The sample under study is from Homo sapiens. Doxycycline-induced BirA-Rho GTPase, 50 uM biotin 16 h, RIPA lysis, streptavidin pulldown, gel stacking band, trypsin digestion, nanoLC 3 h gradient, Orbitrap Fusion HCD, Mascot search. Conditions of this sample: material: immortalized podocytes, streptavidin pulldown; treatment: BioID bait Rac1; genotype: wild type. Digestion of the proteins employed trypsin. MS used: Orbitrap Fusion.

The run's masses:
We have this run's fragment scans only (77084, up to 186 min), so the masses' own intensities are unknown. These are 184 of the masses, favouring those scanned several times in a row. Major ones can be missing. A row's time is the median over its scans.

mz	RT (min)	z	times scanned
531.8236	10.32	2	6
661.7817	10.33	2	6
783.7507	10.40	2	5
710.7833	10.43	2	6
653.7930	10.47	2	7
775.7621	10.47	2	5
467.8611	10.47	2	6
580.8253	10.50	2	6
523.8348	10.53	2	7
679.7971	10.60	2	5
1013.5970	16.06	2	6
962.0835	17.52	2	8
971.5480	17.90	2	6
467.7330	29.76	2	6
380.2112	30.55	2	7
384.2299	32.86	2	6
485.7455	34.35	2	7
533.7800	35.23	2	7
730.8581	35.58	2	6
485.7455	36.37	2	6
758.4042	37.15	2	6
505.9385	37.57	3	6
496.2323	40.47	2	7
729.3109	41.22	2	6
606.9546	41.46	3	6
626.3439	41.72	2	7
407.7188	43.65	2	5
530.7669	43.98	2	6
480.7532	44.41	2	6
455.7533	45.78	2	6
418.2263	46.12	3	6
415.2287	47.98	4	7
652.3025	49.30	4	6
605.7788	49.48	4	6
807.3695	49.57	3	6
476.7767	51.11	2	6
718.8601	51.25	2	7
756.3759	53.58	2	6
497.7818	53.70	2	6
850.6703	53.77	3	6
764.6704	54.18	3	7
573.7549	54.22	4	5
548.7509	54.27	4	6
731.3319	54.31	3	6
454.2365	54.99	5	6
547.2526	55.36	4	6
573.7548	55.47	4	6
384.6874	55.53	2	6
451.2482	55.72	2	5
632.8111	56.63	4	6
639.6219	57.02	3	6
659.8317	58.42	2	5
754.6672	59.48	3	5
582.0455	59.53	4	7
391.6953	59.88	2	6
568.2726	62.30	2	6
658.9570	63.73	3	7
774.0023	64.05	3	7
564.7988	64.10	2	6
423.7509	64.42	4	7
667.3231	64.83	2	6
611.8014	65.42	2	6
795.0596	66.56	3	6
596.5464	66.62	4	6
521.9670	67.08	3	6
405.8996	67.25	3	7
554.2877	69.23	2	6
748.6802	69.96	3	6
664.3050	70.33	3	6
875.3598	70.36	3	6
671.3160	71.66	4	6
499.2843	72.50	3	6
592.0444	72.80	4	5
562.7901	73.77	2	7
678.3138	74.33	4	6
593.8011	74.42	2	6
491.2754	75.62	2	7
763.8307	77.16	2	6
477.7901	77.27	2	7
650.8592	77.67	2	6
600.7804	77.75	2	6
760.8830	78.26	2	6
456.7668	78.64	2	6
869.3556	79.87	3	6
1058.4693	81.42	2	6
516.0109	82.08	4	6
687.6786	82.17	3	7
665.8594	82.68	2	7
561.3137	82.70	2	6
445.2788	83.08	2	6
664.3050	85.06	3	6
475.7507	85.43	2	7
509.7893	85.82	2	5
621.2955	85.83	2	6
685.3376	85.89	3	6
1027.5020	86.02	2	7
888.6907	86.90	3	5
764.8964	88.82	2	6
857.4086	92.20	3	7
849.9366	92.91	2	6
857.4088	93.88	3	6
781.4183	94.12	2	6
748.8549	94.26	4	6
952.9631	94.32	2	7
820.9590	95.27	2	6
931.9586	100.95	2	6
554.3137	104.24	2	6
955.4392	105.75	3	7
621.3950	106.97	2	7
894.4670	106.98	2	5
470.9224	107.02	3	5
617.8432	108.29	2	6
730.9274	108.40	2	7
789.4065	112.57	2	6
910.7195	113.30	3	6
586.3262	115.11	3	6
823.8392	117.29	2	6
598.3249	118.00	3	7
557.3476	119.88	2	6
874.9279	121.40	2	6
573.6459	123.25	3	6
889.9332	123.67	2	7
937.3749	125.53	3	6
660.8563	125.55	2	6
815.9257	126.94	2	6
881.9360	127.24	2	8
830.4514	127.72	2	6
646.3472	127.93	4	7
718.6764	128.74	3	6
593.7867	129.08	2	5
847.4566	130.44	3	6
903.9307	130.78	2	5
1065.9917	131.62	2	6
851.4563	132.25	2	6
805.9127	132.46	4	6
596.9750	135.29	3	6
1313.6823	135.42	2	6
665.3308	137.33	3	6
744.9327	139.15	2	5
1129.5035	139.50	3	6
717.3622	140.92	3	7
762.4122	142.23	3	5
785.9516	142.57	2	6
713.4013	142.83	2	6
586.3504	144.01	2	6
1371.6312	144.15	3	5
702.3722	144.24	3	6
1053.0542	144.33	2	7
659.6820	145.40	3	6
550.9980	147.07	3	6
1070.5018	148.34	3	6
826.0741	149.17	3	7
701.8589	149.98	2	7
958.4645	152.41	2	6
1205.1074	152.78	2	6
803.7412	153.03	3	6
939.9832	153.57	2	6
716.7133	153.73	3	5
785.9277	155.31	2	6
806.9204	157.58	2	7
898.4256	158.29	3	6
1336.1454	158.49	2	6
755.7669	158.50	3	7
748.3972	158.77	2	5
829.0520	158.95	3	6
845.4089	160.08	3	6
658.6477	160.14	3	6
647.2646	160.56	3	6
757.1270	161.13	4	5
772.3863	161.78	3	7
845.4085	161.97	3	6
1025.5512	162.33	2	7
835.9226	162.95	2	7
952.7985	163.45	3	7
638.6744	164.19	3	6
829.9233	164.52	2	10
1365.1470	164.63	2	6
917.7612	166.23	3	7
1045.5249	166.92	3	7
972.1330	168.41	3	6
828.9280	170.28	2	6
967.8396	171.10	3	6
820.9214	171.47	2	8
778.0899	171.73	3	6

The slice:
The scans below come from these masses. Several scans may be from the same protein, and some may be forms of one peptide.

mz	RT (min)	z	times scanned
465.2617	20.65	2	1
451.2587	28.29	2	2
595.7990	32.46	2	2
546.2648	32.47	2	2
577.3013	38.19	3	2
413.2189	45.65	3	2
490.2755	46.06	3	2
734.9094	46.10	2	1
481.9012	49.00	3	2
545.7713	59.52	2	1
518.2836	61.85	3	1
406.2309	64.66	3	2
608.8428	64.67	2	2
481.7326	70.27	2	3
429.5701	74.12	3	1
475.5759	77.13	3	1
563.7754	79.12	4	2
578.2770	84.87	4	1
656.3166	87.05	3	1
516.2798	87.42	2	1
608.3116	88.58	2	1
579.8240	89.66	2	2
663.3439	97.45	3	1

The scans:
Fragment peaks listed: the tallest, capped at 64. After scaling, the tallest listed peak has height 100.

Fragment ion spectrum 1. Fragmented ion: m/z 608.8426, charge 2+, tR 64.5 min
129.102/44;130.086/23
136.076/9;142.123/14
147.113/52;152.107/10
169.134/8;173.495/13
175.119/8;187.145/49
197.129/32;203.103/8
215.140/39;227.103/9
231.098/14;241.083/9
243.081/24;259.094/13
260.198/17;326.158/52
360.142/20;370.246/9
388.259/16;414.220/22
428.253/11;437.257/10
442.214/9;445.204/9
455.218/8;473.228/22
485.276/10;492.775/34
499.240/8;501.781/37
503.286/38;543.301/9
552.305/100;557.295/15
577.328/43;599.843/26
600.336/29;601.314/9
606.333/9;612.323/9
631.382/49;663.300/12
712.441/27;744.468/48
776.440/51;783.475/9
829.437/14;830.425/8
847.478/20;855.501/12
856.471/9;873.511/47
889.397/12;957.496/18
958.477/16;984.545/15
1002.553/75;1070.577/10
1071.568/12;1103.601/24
Fragment assignments: 552.305: y9^2; 1002.553: y8; 147.113: y1; 631.382: y5; 187.145: a2; 744.468: y6; 873.511: y7; 129.102: y1-18; 215.140: b2; 503.286: y4; 501.781: y8^2; 492.775: y8-18^2; 197.129: b2-18; 600.336: parent-17^2; 599.843: parent-18^2; 1103.601: y9; 130.086: y1-17; 473.228: b4; 360.142: internal TEE; 957.496: b8; 260.198: y2; 388.259: y3; 984.545: y8-18; 829.437: b7; 231.098: internal TE; 259.094: internal EE; 855.501: y7-18; 428.253: y7-18^2; 1070.577: b9; 437.257: y7^2; 485.276: y4-18; 241.083: internal EE-18; 543.301: y9-18^2; 370.246: y3-18; 455.218: b4-18; 203.103: internal TE-28
Matches:
* LTEELKDQLK (prob. 99%)
Source protein: Uveal autoantigen with coiled-coil domains and ankyrin repeats (UACA, Q9BZF9)

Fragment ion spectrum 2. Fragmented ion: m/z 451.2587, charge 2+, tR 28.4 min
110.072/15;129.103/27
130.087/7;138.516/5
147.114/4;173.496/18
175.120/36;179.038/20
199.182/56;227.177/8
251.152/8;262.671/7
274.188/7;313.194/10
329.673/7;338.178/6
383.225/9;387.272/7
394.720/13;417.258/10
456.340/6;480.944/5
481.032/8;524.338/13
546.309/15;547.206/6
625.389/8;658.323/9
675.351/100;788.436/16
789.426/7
Fragment assignments: 675.351: y5; 199.182: a2; 175.120: y1; 788.436: y6; 546.309: y4; 394.720: y6^2; 417.258: y3; 658.323: y5-17; 227.177: b2; 338.178: y5^2
Matches:
* LIEENKR (prob. 98%)
Source protein: Uveal autoantigen with coiled-coil domains and ankyrin repeats (UACA, Q9BZF9)

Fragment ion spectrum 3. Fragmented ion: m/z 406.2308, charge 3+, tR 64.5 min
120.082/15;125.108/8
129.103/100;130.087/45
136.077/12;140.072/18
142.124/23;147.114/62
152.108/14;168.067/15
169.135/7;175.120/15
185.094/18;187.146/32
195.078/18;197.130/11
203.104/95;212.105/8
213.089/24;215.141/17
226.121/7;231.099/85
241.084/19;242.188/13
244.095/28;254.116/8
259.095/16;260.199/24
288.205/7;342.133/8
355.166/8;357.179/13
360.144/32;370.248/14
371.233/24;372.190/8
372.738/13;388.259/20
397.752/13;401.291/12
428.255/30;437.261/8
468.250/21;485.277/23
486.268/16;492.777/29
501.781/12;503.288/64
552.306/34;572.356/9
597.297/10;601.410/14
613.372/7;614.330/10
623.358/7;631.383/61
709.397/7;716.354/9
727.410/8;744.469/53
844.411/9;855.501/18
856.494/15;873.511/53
The same neutral mass as scan 1, in a different charge state and at about the same time. Shared peaks include that scan's y3, y4, y5, y6, y7, y7^2, y8^2 and y9^2.
Fragment assignments: 129.103: y1-18; 203.104: internal TE-28; 231.099: internal TE; 503.288: y4; 147.114: y1; 631.383: y5; 873.511: y7; 744.469: y6; 130.087: y1-17; 552.306: y9^2; 360.144: internal TEE; 187.146: a2; 428.255: y7-18^2; 492.777: y8-18^2; 244.095: internal DQ; 260.199: y2; 213.089: internal TE-18; 371.233: y3-17; 485.277: y4-18; 388.259: y3; 241.084: internal EE-18; 855.501: y7-18; 215.141: b2; 259.095: internal EE; 856.494: y7-17; 370.248: y3-18; 372.738: y6^2; 357.179: internal DQL; 242.188: y2-18; 501.781: y8^2; 197.130: b2-18; 437.261: y7^2; 372.190: internal KDQ; 342.133: internal TEE-18; 613.372: y5-18
Matches:
* LTEELKDQLK (prob. 99%)
Source protein: Uveal autoantigen with coiled-coil domains and ankyrin repeats (UACA, Q9BZF9)

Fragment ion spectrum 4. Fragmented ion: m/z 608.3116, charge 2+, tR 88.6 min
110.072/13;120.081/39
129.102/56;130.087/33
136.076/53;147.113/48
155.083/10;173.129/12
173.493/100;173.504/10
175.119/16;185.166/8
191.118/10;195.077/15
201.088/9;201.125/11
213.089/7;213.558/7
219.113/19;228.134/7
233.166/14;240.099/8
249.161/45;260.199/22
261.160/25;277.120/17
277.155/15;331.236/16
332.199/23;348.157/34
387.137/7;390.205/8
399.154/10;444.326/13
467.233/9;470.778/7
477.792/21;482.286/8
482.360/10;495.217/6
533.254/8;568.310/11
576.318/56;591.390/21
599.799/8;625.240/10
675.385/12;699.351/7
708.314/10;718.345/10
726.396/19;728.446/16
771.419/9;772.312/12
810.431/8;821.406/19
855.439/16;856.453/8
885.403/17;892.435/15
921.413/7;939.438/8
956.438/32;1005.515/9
Fragment assignments: 129.102: y1-18; 576.318: parent-64^2; 147.113: y1; 120.081: F immonium; 130.087: y1-17; 956.438: b8; 332.199: internal FLA; 260.199: y2; 591.390: y5; 885.403: b7; 331.236: y3; 728.446: y6; 892.435: b8-64; 195.077: b2-64; 444.326: y4; 110.072: H immonium; 772.312: b6; 625.240: b5; 708.314: b6-64; 1005.515: b9-64; 599.799: parent-17^2; 470.778: y8-17^2; 387.137: b3
Matches:
* (pyro)-QM(ox)QTHFLALK (prob. 98%)
Source protein: Uveal autoantigen with coiled-coil domains and ankyrin repeats (UACA, Q9BZF9)

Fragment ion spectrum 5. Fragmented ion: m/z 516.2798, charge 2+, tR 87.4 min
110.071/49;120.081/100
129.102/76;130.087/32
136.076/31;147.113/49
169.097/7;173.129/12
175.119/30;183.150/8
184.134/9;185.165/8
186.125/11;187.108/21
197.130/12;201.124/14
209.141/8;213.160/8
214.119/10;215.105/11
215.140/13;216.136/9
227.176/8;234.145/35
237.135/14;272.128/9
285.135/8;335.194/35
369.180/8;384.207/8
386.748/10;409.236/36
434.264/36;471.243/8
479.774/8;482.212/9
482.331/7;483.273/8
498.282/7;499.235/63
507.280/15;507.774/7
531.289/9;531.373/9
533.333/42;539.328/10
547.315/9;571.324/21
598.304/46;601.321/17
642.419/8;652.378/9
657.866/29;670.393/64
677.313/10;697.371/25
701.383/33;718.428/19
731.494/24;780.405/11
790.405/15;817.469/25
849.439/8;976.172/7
Fragment assignments: 120.081: F immonium; 129.102: y1-18; 670.393: y6; 499.235: b4; 110.071: H immonium; 147.113: y1; 598.304: b5; 533.333: y5; 434.264: y4; 409.236: y7^2; 335.194: y3; 234.145: y2; 130.087: y1-17; 817.469: y7; 697.371: b6; 187.108: a2; 507.280: parent-18^2; 237.135: internal HV; 201.124: internal VT; 173.129: internal VT-28; 215.105: b2; 780.405: b7-18; 216.136: y2-18; 652.378: y6-18; 285.135: internal FH; 483.273: internal VFHV; 384.207: internal VFH; 209.141: internal HV-28; 507.774: parent-17^2
Matches:
* (fo)-SVFHVVTSK (prob. 80%)
* S(fo)VFHVVTSK (prob. 10%)
The fragments leave the site open.
Source protein: Uveal autoantigen with coiled-coil domains and ankyrin repeats (UACA, Q9BZF9)

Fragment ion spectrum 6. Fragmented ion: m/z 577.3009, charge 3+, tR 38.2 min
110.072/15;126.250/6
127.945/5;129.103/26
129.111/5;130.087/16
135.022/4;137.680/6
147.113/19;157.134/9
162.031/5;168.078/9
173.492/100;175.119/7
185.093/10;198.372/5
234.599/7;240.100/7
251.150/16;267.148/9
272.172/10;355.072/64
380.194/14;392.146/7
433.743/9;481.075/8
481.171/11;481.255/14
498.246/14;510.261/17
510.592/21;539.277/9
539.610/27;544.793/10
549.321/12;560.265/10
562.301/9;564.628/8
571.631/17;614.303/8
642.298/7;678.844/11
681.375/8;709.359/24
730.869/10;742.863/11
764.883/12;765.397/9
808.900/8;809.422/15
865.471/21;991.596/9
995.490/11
Fragment assignments: 539.610: y13^3; 129.103: y1-18; 709.359: y11^2; 147.113: y1; 571.631: parent-17^3; 130.087: y1-17; 110.072: H immonium; 481.255: b8^2; 498.246: y8^2; 764.883: y12-17^2; 549.321: b5; 742.863: b12^2; 995.490: y8; 678.844: b11^2; 157.134: a2; 614.303: b10^2; 808.900: y13^2
Matches:
* LAQHVK(cm)PEEHEQVK (prob. 75%)
Source protein: Uveal autoantigen with coiled-coil domains and ankyrin repeats (UACA, Q9BZF9), if the peptide is right

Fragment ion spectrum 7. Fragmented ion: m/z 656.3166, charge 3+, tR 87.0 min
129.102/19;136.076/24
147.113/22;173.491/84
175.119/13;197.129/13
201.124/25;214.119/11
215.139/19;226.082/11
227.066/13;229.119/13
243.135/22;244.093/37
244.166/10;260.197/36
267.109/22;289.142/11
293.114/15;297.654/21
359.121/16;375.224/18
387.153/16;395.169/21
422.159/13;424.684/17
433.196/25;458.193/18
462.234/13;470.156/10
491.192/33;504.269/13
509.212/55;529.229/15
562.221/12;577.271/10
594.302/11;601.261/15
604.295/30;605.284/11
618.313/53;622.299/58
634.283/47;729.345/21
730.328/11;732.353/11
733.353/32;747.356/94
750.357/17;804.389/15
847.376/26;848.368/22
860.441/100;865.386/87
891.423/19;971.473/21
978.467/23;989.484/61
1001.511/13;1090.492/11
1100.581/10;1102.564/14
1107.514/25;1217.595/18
Fragment assignments: 860.441: y7; 747.356: y6; 865.386: b7; 989.484: y8; 622.299: b5; 509.212: b4; 618.313: y5; 244.093: internal QD; 260.197: y2; 604.295: b5-18; 847.376: b7-18; 201.124: internal DL-28; 1107.514: b9; 433.196: b7^2; 978.467: b8; 848.368: b7-17; 147.113: y1; 243.135: internal LE; 267.109: b2; 395.169: b3; 729.345: y6-18; 971.473: y8-18; 129.102: y1-18; 215.139: internal LE-28; 375.224: y3; 1217.595: y10; 424.684: b7-17^2; 750.357: b6; 359.121: internal NED; 1102.564: y9; 229.119: internal DL; 504.269: y4; 730.328: y6-17; 1090.492: b9-17; 732.353: b12^2; 594.302: a5
Matches:
* EHQNIQDLEIENEDLK (prob. 99%)
Source protein: Uveal autoantigen with coiled-coil domains and ankyrin repeats (UACA, Q9BZF9)

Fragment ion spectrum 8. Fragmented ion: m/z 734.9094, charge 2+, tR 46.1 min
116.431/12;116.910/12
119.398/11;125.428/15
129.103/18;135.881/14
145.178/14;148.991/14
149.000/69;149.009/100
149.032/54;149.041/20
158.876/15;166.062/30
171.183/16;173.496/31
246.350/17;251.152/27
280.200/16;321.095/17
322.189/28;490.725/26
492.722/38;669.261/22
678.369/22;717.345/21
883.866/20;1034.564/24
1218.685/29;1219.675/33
Fragment assignments: 1218.685: y11; 322.189: b3; 251.152: b2; 1034.564: y9; 678.369: y12^2; 129.103: y1-18
Matches:
* IHALTSENTNLKK (prob. 90%)
Source protein: Uveal autoantigen with coiled-coil domains and ankyrin repeats (UACA, Q9BZF9)

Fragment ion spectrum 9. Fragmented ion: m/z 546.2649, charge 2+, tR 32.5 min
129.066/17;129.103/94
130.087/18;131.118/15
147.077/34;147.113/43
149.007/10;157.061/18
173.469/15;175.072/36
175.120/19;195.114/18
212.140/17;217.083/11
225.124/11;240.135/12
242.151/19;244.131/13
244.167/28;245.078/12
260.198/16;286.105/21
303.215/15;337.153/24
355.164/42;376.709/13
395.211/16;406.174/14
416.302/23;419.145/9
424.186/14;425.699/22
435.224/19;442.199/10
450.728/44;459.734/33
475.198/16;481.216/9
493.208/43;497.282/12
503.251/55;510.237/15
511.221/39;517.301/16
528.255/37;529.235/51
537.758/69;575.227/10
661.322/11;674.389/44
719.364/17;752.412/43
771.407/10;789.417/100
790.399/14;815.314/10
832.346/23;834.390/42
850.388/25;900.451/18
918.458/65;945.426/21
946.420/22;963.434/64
Fragment assignments: 129.103: y1-18; 537.758: parent-17^2; 963.434: y8; 147.113: y1; 834.390: y7; 355.164: b3-18; 832.346: b7; 945.426: b8; 130.087: y1-17; 719.364: y6; 517.301: y4; 260.198: y2; 240.135: b2-18; 815.314: b7-17; 442.199: b4-18
Matches:
* KEDSDEQIK (prob. 99%)
Source protein: Uveal autoantigen with coiled-coil domains and ankyrin repeats (UACA, Q9BZF9)

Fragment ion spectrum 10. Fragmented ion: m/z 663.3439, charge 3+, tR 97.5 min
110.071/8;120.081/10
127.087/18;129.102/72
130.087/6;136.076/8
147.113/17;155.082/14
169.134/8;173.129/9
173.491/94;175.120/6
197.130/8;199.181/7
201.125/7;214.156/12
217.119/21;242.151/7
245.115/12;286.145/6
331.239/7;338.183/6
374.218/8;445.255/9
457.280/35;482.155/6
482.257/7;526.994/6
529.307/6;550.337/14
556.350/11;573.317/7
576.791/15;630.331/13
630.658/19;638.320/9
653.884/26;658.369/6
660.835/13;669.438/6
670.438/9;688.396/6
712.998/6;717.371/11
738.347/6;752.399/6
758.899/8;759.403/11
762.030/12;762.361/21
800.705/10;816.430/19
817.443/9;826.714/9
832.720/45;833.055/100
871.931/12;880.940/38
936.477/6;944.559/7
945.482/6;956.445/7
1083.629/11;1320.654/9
Fragment assignments: 129.102: y1-18; 880.940: y15^2; 816.430: y7; 147.113: y1; 871.931: y15-18^2; 759.403: y13^2+i; 758.899: y13^2; 331.239: y3; 944.559: y8; 529.307: y9^2; 130.087: y1-17; 936.477: y16-17^2; 688.396: y6
Matches:
* VKEDSDEQIKQLEDALK (prob. 90%)
Source protein: Uveal autoantigen with coiled-coil domains and ankyrin repeats (UACA, Q9BZF9)

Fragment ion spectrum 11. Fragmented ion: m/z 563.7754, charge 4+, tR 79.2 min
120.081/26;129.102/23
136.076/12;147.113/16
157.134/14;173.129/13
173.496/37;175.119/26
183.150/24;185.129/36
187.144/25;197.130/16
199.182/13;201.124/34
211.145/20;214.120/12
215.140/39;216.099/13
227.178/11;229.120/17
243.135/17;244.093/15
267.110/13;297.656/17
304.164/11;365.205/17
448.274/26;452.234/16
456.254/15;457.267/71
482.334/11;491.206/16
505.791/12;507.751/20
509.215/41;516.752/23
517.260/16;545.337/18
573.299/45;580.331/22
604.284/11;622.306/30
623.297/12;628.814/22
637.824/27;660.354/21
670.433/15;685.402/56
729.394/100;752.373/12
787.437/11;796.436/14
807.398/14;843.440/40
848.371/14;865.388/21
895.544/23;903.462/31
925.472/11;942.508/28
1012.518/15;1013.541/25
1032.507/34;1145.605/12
Relative to scan 7, the neutral mass is about 285.14 Da heavier. Shared peaks include that scan's b2, b4, b5 and b7. Moved by the same mass: scan 7's y5 to 903.462 (y7 here), y6 to 1032.507 (y8 here), y7 to 1145.605 (y9 here).
Fragment assignments: 573.299: y9^2; 509.215: b4; 1032.507: y8; 903.462: y7; 622.306: b5; 637.824: y10^2; 175.119: y1; 516.752: y8^2; 628.814: y10-18^2; 865.388: b7; 507.751: y8-18^2; 491.206: b4-18; 452.234: y7^2; 848.371: b7-17; 807.398: y13-17^2; 267.110: b2; 1145.605: y9; 304.164: y2; 604.284: b5-18
Matches:
* EHQNIQDLEIENEDLKER (prob. 99%)
Source protein: Uveal autoantigen with coiled-coil domains and ankyrin repeats (UACA, Q9BZF9)

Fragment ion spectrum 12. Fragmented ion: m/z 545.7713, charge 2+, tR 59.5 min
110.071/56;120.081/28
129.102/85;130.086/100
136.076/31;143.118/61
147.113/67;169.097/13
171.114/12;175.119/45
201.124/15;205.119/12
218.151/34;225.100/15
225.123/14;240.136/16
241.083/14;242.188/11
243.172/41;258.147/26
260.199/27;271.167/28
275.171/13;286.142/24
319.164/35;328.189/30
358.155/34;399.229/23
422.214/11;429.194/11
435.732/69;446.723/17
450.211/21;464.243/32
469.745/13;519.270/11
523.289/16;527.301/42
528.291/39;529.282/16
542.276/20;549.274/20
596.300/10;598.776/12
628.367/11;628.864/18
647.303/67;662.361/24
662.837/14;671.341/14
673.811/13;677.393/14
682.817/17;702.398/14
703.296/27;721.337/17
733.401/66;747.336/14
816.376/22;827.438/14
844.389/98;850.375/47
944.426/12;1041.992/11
Fragment assignments: 130.086: y1-17; 129.102: y1-18; 435.732: y7^2; 147.113: y1; 733.401: y6; 110.071: H immonium; 358.155: b3; 464.243: y8^2; 136.076: Y immonium; 703.296: b6; 258.147: y2-17; 662.361: y5; 816.376: b7; 549.274: y4; 542.276: b5; 275.171: y2; 944.426: b8; 429.194: b4
Matches:
* YGHALC(cm)LQK (prob. 99%)
Source protein: Uveal autoantigen with coiled-coil domains and ankyrin repeats (UACA, Q9BZF9)

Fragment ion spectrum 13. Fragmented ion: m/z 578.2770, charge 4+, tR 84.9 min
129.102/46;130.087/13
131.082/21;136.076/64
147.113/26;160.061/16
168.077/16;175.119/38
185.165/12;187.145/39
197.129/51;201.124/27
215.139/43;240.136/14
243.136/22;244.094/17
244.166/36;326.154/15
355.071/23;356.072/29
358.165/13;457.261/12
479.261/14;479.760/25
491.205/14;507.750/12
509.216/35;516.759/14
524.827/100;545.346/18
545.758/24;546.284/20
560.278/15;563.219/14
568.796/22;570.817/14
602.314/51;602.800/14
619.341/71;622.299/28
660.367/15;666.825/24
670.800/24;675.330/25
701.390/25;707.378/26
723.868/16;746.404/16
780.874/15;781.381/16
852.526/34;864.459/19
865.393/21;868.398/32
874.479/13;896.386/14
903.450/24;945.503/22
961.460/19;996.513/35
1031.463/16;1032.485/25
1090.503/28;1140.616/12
Fragment assignments: none made
Matches: no confident match

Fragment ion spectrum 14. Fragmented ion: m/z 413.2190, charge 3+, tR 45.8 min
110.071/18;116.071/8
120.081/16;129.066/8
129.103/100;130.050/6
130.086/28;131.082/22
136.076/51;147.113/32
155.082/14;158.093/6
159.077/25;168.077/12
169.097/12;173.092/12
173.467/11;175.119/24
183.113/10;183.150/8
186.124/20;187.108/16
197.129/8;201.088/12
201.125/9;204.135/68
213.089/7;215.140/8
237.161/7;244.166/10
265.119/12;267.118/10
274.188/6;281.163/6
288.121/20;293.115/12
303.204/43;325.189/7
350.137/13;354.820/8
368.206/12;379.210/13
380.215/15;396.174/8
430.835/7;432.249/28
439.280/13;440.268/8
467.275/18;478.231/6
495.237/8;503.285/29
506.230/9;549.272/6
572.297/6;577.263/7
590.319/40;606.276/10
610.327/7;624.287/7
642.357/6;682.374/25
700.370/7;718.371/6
Fragment assignments: 129.103: y1-18; 204.135: y2; 136.076: Y immonium; 303.204: y3; 590.319: y6; 147.113: y1; 503.285: y5; 432.249: y4; 130.086: y1-17; 186.124: y2-18; 288.121: internal SAE; 187.108: y2-17; 350.137: internal YEG; 700.370: y8-18; 718.371: y8; 478.231: internal KYEG
Matches:
* VKYEGASAEVGK (prob. 99%)
Source protein: Uveal autoantigen with coiled-coil domains and ankyrin repeats (UACA, Q9BZF9)

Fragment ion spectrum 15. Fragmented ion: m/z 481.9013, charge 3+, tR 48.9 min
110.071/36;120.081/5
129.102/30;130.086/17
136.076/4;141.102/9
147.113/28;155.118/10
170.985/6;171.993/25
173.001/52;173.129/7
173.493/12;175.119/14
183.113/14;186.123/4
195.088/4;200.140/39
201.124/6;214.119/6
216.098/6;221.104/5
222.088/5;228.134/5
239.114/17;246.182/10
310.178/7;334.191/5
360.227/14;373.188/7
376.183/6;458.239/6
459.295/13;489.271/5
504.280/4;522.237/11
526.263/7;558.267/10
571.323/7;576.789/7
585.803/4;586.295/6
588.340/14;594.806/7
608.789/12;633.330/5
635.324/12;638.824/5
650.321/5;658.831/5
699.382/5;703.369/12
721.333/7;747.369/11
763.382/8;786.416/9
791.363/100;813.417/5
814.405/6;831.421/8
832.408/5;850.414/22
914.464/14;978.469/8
Fragment assignments: 200.140: a2; 110.071: H immonium; 129.102: y1-18; 147.113: y1; 130.086: y1-17; 588.340: y5; 914.464: y8-64; 360.227: y3; 459.295: y4; 703.369: y6; 608.789: y10^2; 246.182: y2; 558.267: y9^2; 978.469: y8; 831.421: y7; 576.789: y10-64^2; 526.263: y9-64^2; 571.323: y5-17; 814.405: y7-17; 228.134: b2; 813.417: y7-18
Matches:
* NLTHM(ox)QDEVNVK (prob. 99%)
Source protein: Uveal autoantigen with coiled-coil domains and ankyrin repeats (UACA, Q9BZF9)
Likely co-fragmented peptide: ISQLEM(ox)AR (2+), giving 175.119: y1; 201.124: b2; 522.237: y4; 635.324: y5; 763.382: y6; 850.414: y7

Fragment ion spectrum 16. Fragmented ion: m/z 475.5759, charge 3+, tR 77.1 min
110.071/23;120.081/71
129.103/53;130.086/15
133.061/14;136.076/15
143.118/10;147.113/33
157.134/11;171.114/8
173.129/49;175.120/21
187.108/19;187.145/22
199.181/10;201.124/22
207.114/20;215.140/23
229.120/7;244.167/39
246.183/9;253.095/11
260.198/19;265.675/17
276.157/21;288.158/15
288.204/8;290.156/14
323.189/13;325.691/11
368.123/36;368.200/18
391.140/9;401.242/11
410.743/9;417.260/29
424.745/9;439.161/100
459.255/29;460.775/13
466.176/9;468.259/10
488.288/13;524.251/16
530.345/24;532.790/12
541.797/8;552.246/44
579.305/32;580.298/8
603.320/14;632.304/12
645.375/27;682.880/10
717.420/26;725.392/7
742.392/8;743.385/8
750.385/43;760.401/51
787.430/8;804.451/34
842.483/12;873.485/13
Fragment assignments: 439.161: b4; 129.103: y1-18; 760.401: y6; 552.246: b5; 368.123: b3; 147.113: y1; 417.260: y3; 645.375: y5; 530.345: y4; 110.071: H immonium; 265.675: y4^2; 524.251: a5; 130.086: y1-17; 323.189: y5^2; 873.485: y7; 253.095: b2; 742.392: y6-18
Matches:
* (fo)-SHDAIIDDLNRK (prob. 85%)
Source protein: Uveal autoantigen with coiled-coil domains and ankyrin repeats (UACA, Q9BZF9)

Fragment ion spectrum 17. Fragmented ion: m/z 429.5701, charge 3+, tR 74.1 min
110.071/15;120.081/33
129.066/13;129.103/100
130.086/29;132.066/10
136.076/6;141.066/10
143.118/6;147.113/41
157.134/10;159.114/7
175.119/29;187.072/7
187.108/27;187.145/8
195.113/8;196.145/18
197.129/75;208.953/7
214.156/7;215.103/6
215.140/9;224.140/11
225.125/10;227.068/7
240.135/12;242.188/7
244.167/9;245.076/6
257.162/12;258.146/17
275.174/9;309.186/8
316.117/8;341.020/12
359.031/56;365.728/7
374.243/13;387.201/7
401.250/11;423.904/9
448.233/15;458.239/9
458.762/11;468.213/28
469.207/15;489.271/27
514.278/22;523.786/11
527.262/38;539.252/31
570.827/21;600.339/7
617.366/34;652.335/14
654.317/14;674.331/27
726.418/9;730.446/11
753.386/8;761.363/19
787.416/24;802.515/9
Fragment assignments: 129.103: y1-18; 147.113: y1; 617.366: y5; 539.252: b5-18; 130.086: y1-17; 468.213: b4-18; 489.271: y4; 514.278: y9-18^2; 570.827: y10-18^2; 258.146: y2-17; 448.233: b8-18^2; 652.335: b6-18; 374.243: y3; 257.162: y2-18; 401.250: y7^2; 458.762: y8^2; 224.140: b2-18; 730.446: y6; 225.125: b2-17; 275.174: y2; 423.904: parent-17^3; 316.117: internal EDA; 309.186: y5^2; 600.339: y5-17; 214.156: a2; 365.728: y6^2
Matches:
* QLEDALKDVQK (prob. 99%)
Source protein: Uveal autoantigen with coiled-coil domains and ankyrin repeats (UACA, Q9BZF9)

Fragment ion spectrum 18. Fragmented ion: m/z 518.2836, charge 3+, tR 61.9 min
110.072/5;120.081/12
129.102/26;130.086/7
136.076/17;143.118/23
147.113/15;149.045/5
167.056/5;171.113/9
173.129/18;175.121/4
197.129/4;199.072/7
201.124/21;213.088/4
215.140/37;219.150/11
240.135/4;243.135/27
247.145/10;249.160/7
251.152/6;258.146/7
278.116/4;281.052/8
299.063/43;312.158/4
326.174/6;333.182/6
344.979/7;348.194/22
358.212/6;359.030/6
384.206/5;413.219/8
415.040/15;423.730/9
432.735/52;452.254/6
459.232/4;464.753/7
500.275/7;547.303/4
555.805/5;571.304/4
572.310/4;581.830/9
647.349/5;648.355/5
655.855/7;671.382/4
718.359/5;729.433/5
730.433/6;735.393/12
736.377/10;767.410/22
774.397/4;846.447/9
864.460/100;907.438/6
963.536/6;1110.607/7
Fragment assignments: 864.460: y7; 432.735: y7^2; 215.140: a2; 243.135: b2; 129.102: y1-18; 348.194: internal TVF; 767.410: y6; 201.124: internal TV; 173.129: internal TV-28; 147.113: y1; 120.081: F immonium; 219.150: internal VF-28; 247.145: internal VF; 846.447: y7-18; 423.730: y7-18^2; 413.219: y3; 1110.607: y9; 130.086: y1-17; 655.855: y11^2; 258.146: y2-18; 326.174: b3-18; 963.536: y8; 452.254: internal PPEK; 718.359: internal PPEKHE; 647.349: y11-17^2; 110.072: H immonium; 384.206: y6^2; 555.805: y9^2; 197.129: internal VP; 671.382: b6-18; 572.310: b5-18
Matches:
* LETVFVPPEKHEK (prob. 99%)
Source protein: Uveal autoantigen with coiled-coil domains and ankyrin repeats (UACA, Q9BZF9)

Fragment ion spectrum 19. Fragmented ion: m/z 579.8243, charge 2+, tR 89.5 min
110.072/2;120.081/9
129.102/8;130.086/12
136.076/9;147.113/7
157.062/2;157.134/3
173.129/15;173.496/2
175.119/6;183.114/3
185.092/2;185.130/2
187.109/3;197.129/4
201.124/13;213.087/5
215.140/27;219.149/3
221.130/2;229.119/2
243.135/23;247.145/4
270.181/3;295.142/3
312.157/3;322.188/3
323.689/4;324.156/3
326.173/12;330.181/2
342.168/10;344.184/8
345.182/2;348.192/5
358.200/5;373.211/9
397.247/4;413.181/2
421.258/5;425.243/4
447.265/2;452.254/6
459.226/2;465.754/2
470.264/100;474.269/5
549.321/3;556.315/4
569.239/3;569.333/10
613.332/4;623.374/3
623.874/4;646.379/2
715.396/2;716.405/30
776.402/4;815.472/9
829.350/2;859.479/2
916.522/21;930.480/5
Relative to scan 18, this peptide measures about 394.19 Da lighter. Shared peaks include that scan's b2 and y1. Shifted by that mass: scan 18's y6 to 373.211 (y3 here), y7 to 470.264 (y4 here), y8 to 569.333 (y5 here), y9 to 716.405 (y6 here).
Fragment assignments: 470.264: y4; 716.405: y6; 215.140: a2; 243.135: b2; 916.522: y8; 173.129: internal TV-28; 201.124: internal TV; 326.173: b3-18; 130.086: y1-17; 569.333: y5; 373.211: y3; 815.472: y7; 120.081: F immonium; 129.102: y1-18; 344.184: b3; 147.113: y1; 452.254: y4-18; 348.192: internal TVF; 425.243: b4-18; 247.145: internal VF; 197.129: internal VP; 219.149: internal VF-28; 324.156: internal PPE; 183.114: internal TV-18; 447.265: internal TVFV; 330.181: internal TVF-18
Matches:
* LETVFVPPEK (prob. 99%)
Source protein: Uveal autoantigen with coiled-coil domains and ankyrin repeats (UACA, Q9BZF9)

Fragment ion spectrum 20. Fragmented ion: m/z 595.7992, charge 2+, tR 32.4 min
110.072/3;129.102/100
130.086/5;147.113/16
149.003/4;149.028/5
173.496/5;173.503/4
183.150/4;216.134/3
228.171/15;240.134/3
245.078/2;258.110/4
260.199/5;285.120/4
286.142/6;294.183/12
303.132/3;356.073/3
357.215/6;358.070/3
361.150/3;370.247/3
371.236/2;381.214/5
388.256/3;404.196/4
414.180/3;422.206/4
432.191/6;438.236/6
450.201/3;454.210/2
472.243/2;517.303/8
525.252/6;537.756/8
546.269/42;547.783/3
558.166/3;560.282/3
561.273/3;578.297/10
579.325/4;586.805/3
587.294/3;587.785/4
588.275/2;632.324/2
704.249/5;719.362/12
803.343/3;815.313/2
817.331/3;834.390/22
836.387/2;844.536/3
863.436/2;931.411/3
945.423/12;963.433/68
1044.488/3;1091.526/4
Relative to scan 9, the neutral mass is about 99.07 Da heavier. Recurring here: scan 9's y1, y2, y4, y6, y7 and y8. Shifted by that mass: that scan's b7 to 931.411 (b8 here), b8 to 1044.488 (b9 here).
Fragment assignments: 129.102: y1-18; 963.433: y8; 546.269: y9^2; 834.390: y7; 147.113: y1; 228.171: b2; 945.423: y8-18; 719.362: y6; 517.303: y4; 537.756: y9-17^2; 357.215: b3; 130.086: y1-17; 260.199: y2; 1091.526: y9; 258.110: internal EQ; 931.411: b8; 587.294: parent-17^2; 388.256: y3; 586.805: parent-18^2; 803.343: b7; 1044.488: b9; 370.247: y3-18; 472.243: b4; 245.078: internal ED; 632.324: y5; 371.236: y3-17
Matches:
* VKEDSDEQIK (prob. 99%)
Source protein: Uveal autoantigen with coiled-coil domains and ankyrin repeats (UACA, Q9BZF9)

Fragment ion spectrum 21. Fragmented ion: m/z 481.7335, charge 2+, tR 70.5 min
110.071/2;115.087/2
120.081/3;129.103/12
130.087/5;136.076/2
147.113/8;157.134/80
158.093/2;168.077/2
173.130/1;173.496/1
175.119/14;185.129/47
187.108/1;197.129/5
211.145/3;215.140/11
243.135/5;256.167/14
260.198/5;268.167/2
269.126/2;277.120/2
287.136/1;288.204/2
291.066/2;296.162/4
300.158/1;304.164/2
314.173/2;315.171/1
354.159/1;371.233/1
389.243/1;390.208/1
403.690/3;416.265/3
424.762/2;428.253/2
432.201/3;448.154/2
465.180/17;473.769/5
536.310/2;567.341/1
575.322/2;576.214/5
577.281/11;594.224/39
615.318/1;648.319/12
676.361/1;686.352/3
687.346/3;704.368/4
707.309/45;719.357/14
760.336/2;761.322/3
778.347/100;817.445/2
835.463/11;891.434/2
Fragment assignments: 778.347: y6; 157.134: a2; 185.129: b2; 707.309: y5; 594.224: y4; 465.180: y3; 256.167: b3; 175.119: y1; 215.140: internal LE-28; 243.135: internal LE; 576.214: y4-18; 296.162: internal ALE-18; 761.322: y6-17; 314.173: internal ALE; 448.154: y3-17; 891.434: y7; 304.164: y2; 158.093: y1-17; 760.336: y6-18; 291.066: internal EC(cm); 354.159: y5^2; 287.136: y2-17
Matches:
* ALALEC(cm)ER (prob. 99%)
Source protein: Uveal autoantigen with coiled-coil domains and ankyrin repeats (UACA, Q9BZF9)
Likely co-fragmented peptide: KGEIFELK (2+), giving 147.113: y1; 260.198: y2; 315.171: b3; 389.243: y3; 428.253: b4; 536.310: y4; 575.322: b5; 704.368: b6; 835.463: y7

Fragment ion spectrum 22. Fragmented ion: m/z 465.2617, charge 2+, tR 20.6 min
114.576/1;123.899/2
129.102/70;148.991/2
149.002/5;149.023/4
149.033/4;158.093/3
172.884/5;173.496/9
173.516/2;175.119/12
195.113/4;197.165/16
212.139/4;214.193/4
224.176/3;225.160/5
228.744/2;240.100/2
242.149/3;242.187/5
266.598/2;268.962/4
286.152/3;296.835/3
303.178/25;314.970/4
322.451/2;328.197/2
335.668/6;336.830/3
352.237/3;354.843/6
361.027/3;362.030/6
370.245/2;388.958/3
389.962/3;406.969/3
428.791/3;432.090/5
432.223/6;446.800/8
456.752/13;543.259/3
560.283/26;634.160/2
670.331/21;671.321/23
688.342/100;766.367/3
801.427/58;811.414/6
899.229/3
Fragment assignments: 688.342: y5; 801.427: y6; 560.283: y4; 303.178: y2; 671.321: y5-17; 670.331: y5-18; 456.752: parent-17^2; 175.119: y1; 432.223: y3; 335.668: y5-18^2; 242.187: b2; 225.160: b2-17; 214.193: a2; 286.152: y2-17; 242.149: internal IQ; 158.093: y1-17; 352.237: b3-18; 543.259: y4-17; 224.176: b2-18; 370.245: b3
Matches:
* KIQQEQR (prob. 95%)
Source protein: Uveal autoantigen with coiled-coil domains and ankyrin repeats (UACA, Q9BZF9) (or a close relative)

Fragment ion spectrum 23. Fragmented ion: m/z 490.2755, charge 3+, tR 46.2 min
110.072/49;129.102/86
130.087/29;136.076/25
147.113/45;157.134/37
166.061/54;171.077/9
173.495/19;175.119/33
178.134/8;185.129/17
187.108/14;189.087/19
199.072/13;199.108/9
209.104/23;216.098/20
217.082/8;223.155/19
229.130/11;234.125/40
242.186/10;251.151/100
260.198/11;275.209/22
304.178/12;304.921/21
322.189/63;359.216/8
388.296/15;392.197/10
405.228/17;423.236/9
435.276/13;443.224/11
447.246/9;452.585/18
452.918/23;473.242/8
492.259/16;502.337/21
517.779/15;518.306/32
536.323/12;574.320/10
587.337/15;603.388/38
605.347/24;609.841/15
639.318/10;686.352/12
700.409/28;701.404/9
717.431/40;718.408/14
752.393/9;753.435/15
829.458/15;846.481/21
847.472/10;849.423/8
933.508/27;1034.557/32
The same neutral mass as scan 8, at another charge and at about the same time. The peaks in common include scan 8's b2, b3 and y9.
Fragment assignments: 251.151: b2; 129.102: y1-18; 322.189: b3; 110.072: H immonium; 147.113: y1; 717.431: y6; 603.388: y5; 157.134: internal AL-28; 518.306: b5-18; 1034.557: y9; 130.087: y1-17; 700.409: y6-17; 933.508: y8; 605.347: b6-18; 209.104: internal HA; 452.918: y12^3+i; 275.209: y2; 502.337: y4; 846.481: y7; 216.098: internal NT; 223.155: a2; 189.087: internal TS; 452.585: y12^3; 185.129: internal AL; 829.458: y7-17; 388.296: y3; 517.779: y9^2; 609.841: y11^2; 435.276: b4; 199.072: internal SE-18; 536.323: b5; 304.178: b3-18; 443.224: internal NTNL; 242.186: internal LK; 574.320: y10^2; 752.393: b7; 171.077: internal TS-18; 423.236: internal HALT; 359.216: y6^2; 849.423: b8-17; 217.082: internal SE
Matches:
* IHALTSENTNLKK (prob. 99%)
Source protein: Uveal autoantigen with coiled-coil domains and ankyrin repeats (UACA, Q9BZF9)

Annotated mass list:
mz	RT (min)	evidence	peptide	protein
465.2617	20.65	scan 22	KIQQEQR	UACA (or a close relative)
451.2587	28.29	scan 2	LIEENKR	UACA
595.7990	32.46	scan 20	VKEDSDEQIK	UACA
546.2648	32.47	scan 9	KEDSDEQIK	UACA
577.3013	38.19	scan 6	LAQHVK(cm)PEEHEQVK (uncertain)	UACA, if the peptide is right
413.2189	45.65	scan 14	VKYEGASAEVGK	UACA
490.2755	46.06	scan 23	IHALTSENTNLKK	UACA
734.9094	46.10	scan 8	IHALTSENTNLKK	UACA
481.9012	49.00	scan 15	NLTHM(ox)QDEVNVK	UACA
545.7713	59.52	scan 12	YGHALC(cm)LQK	UACA
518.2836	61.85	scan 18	LETVFVPPEKHEK	UACA
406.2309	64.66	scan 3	LTEELKDQLK	UACA
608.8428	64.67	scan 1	LTEELKDQLK	UACA
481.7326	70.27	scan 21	ALALEC(cm)ER	UACA
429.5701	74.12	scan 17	QLEDALKDVQK	UACA
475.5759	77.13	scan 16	(fo)-SHDAIIDDLNRK	UACA
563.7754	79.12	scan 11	EHQNIQDLEIENEDLKER	UACA
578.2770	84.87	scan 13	not assigned	-
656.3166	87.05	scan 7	EHQNIQDLEIENEDLK	UACA
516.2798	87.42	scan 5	(fo)-SVFHVVTSK (site uncertain)	UACA
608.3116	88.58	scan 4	(pyro)-QM(ox)QTHFLALK	UACA
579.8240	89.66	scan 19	LETVFVPPEK	UACA
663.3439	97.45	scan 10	VKEDSDEQIKQLEDALK	UACA

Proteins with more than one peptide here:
- Scans 1, 2, 3, 4, 5, 7, 8, 9, 10, 11, 12, 14, 15, 16, 17, 18, 19, 20, 21, 22 and 23: 19 peptides of Uveal autoantigen with coiled-coil domains and ankyrin repeats (UACA, Q9BZF9). These scans cover residues 70-78, 111-119, 276-287, 292-309, 312-318, 476-504, 515-524, 538-547, 551-562, 584-590, 756-767, 799-811 and 841-853 of its 1416 residues. 1 of the peptides could also come from a close relative. Scan 6 may belong here too.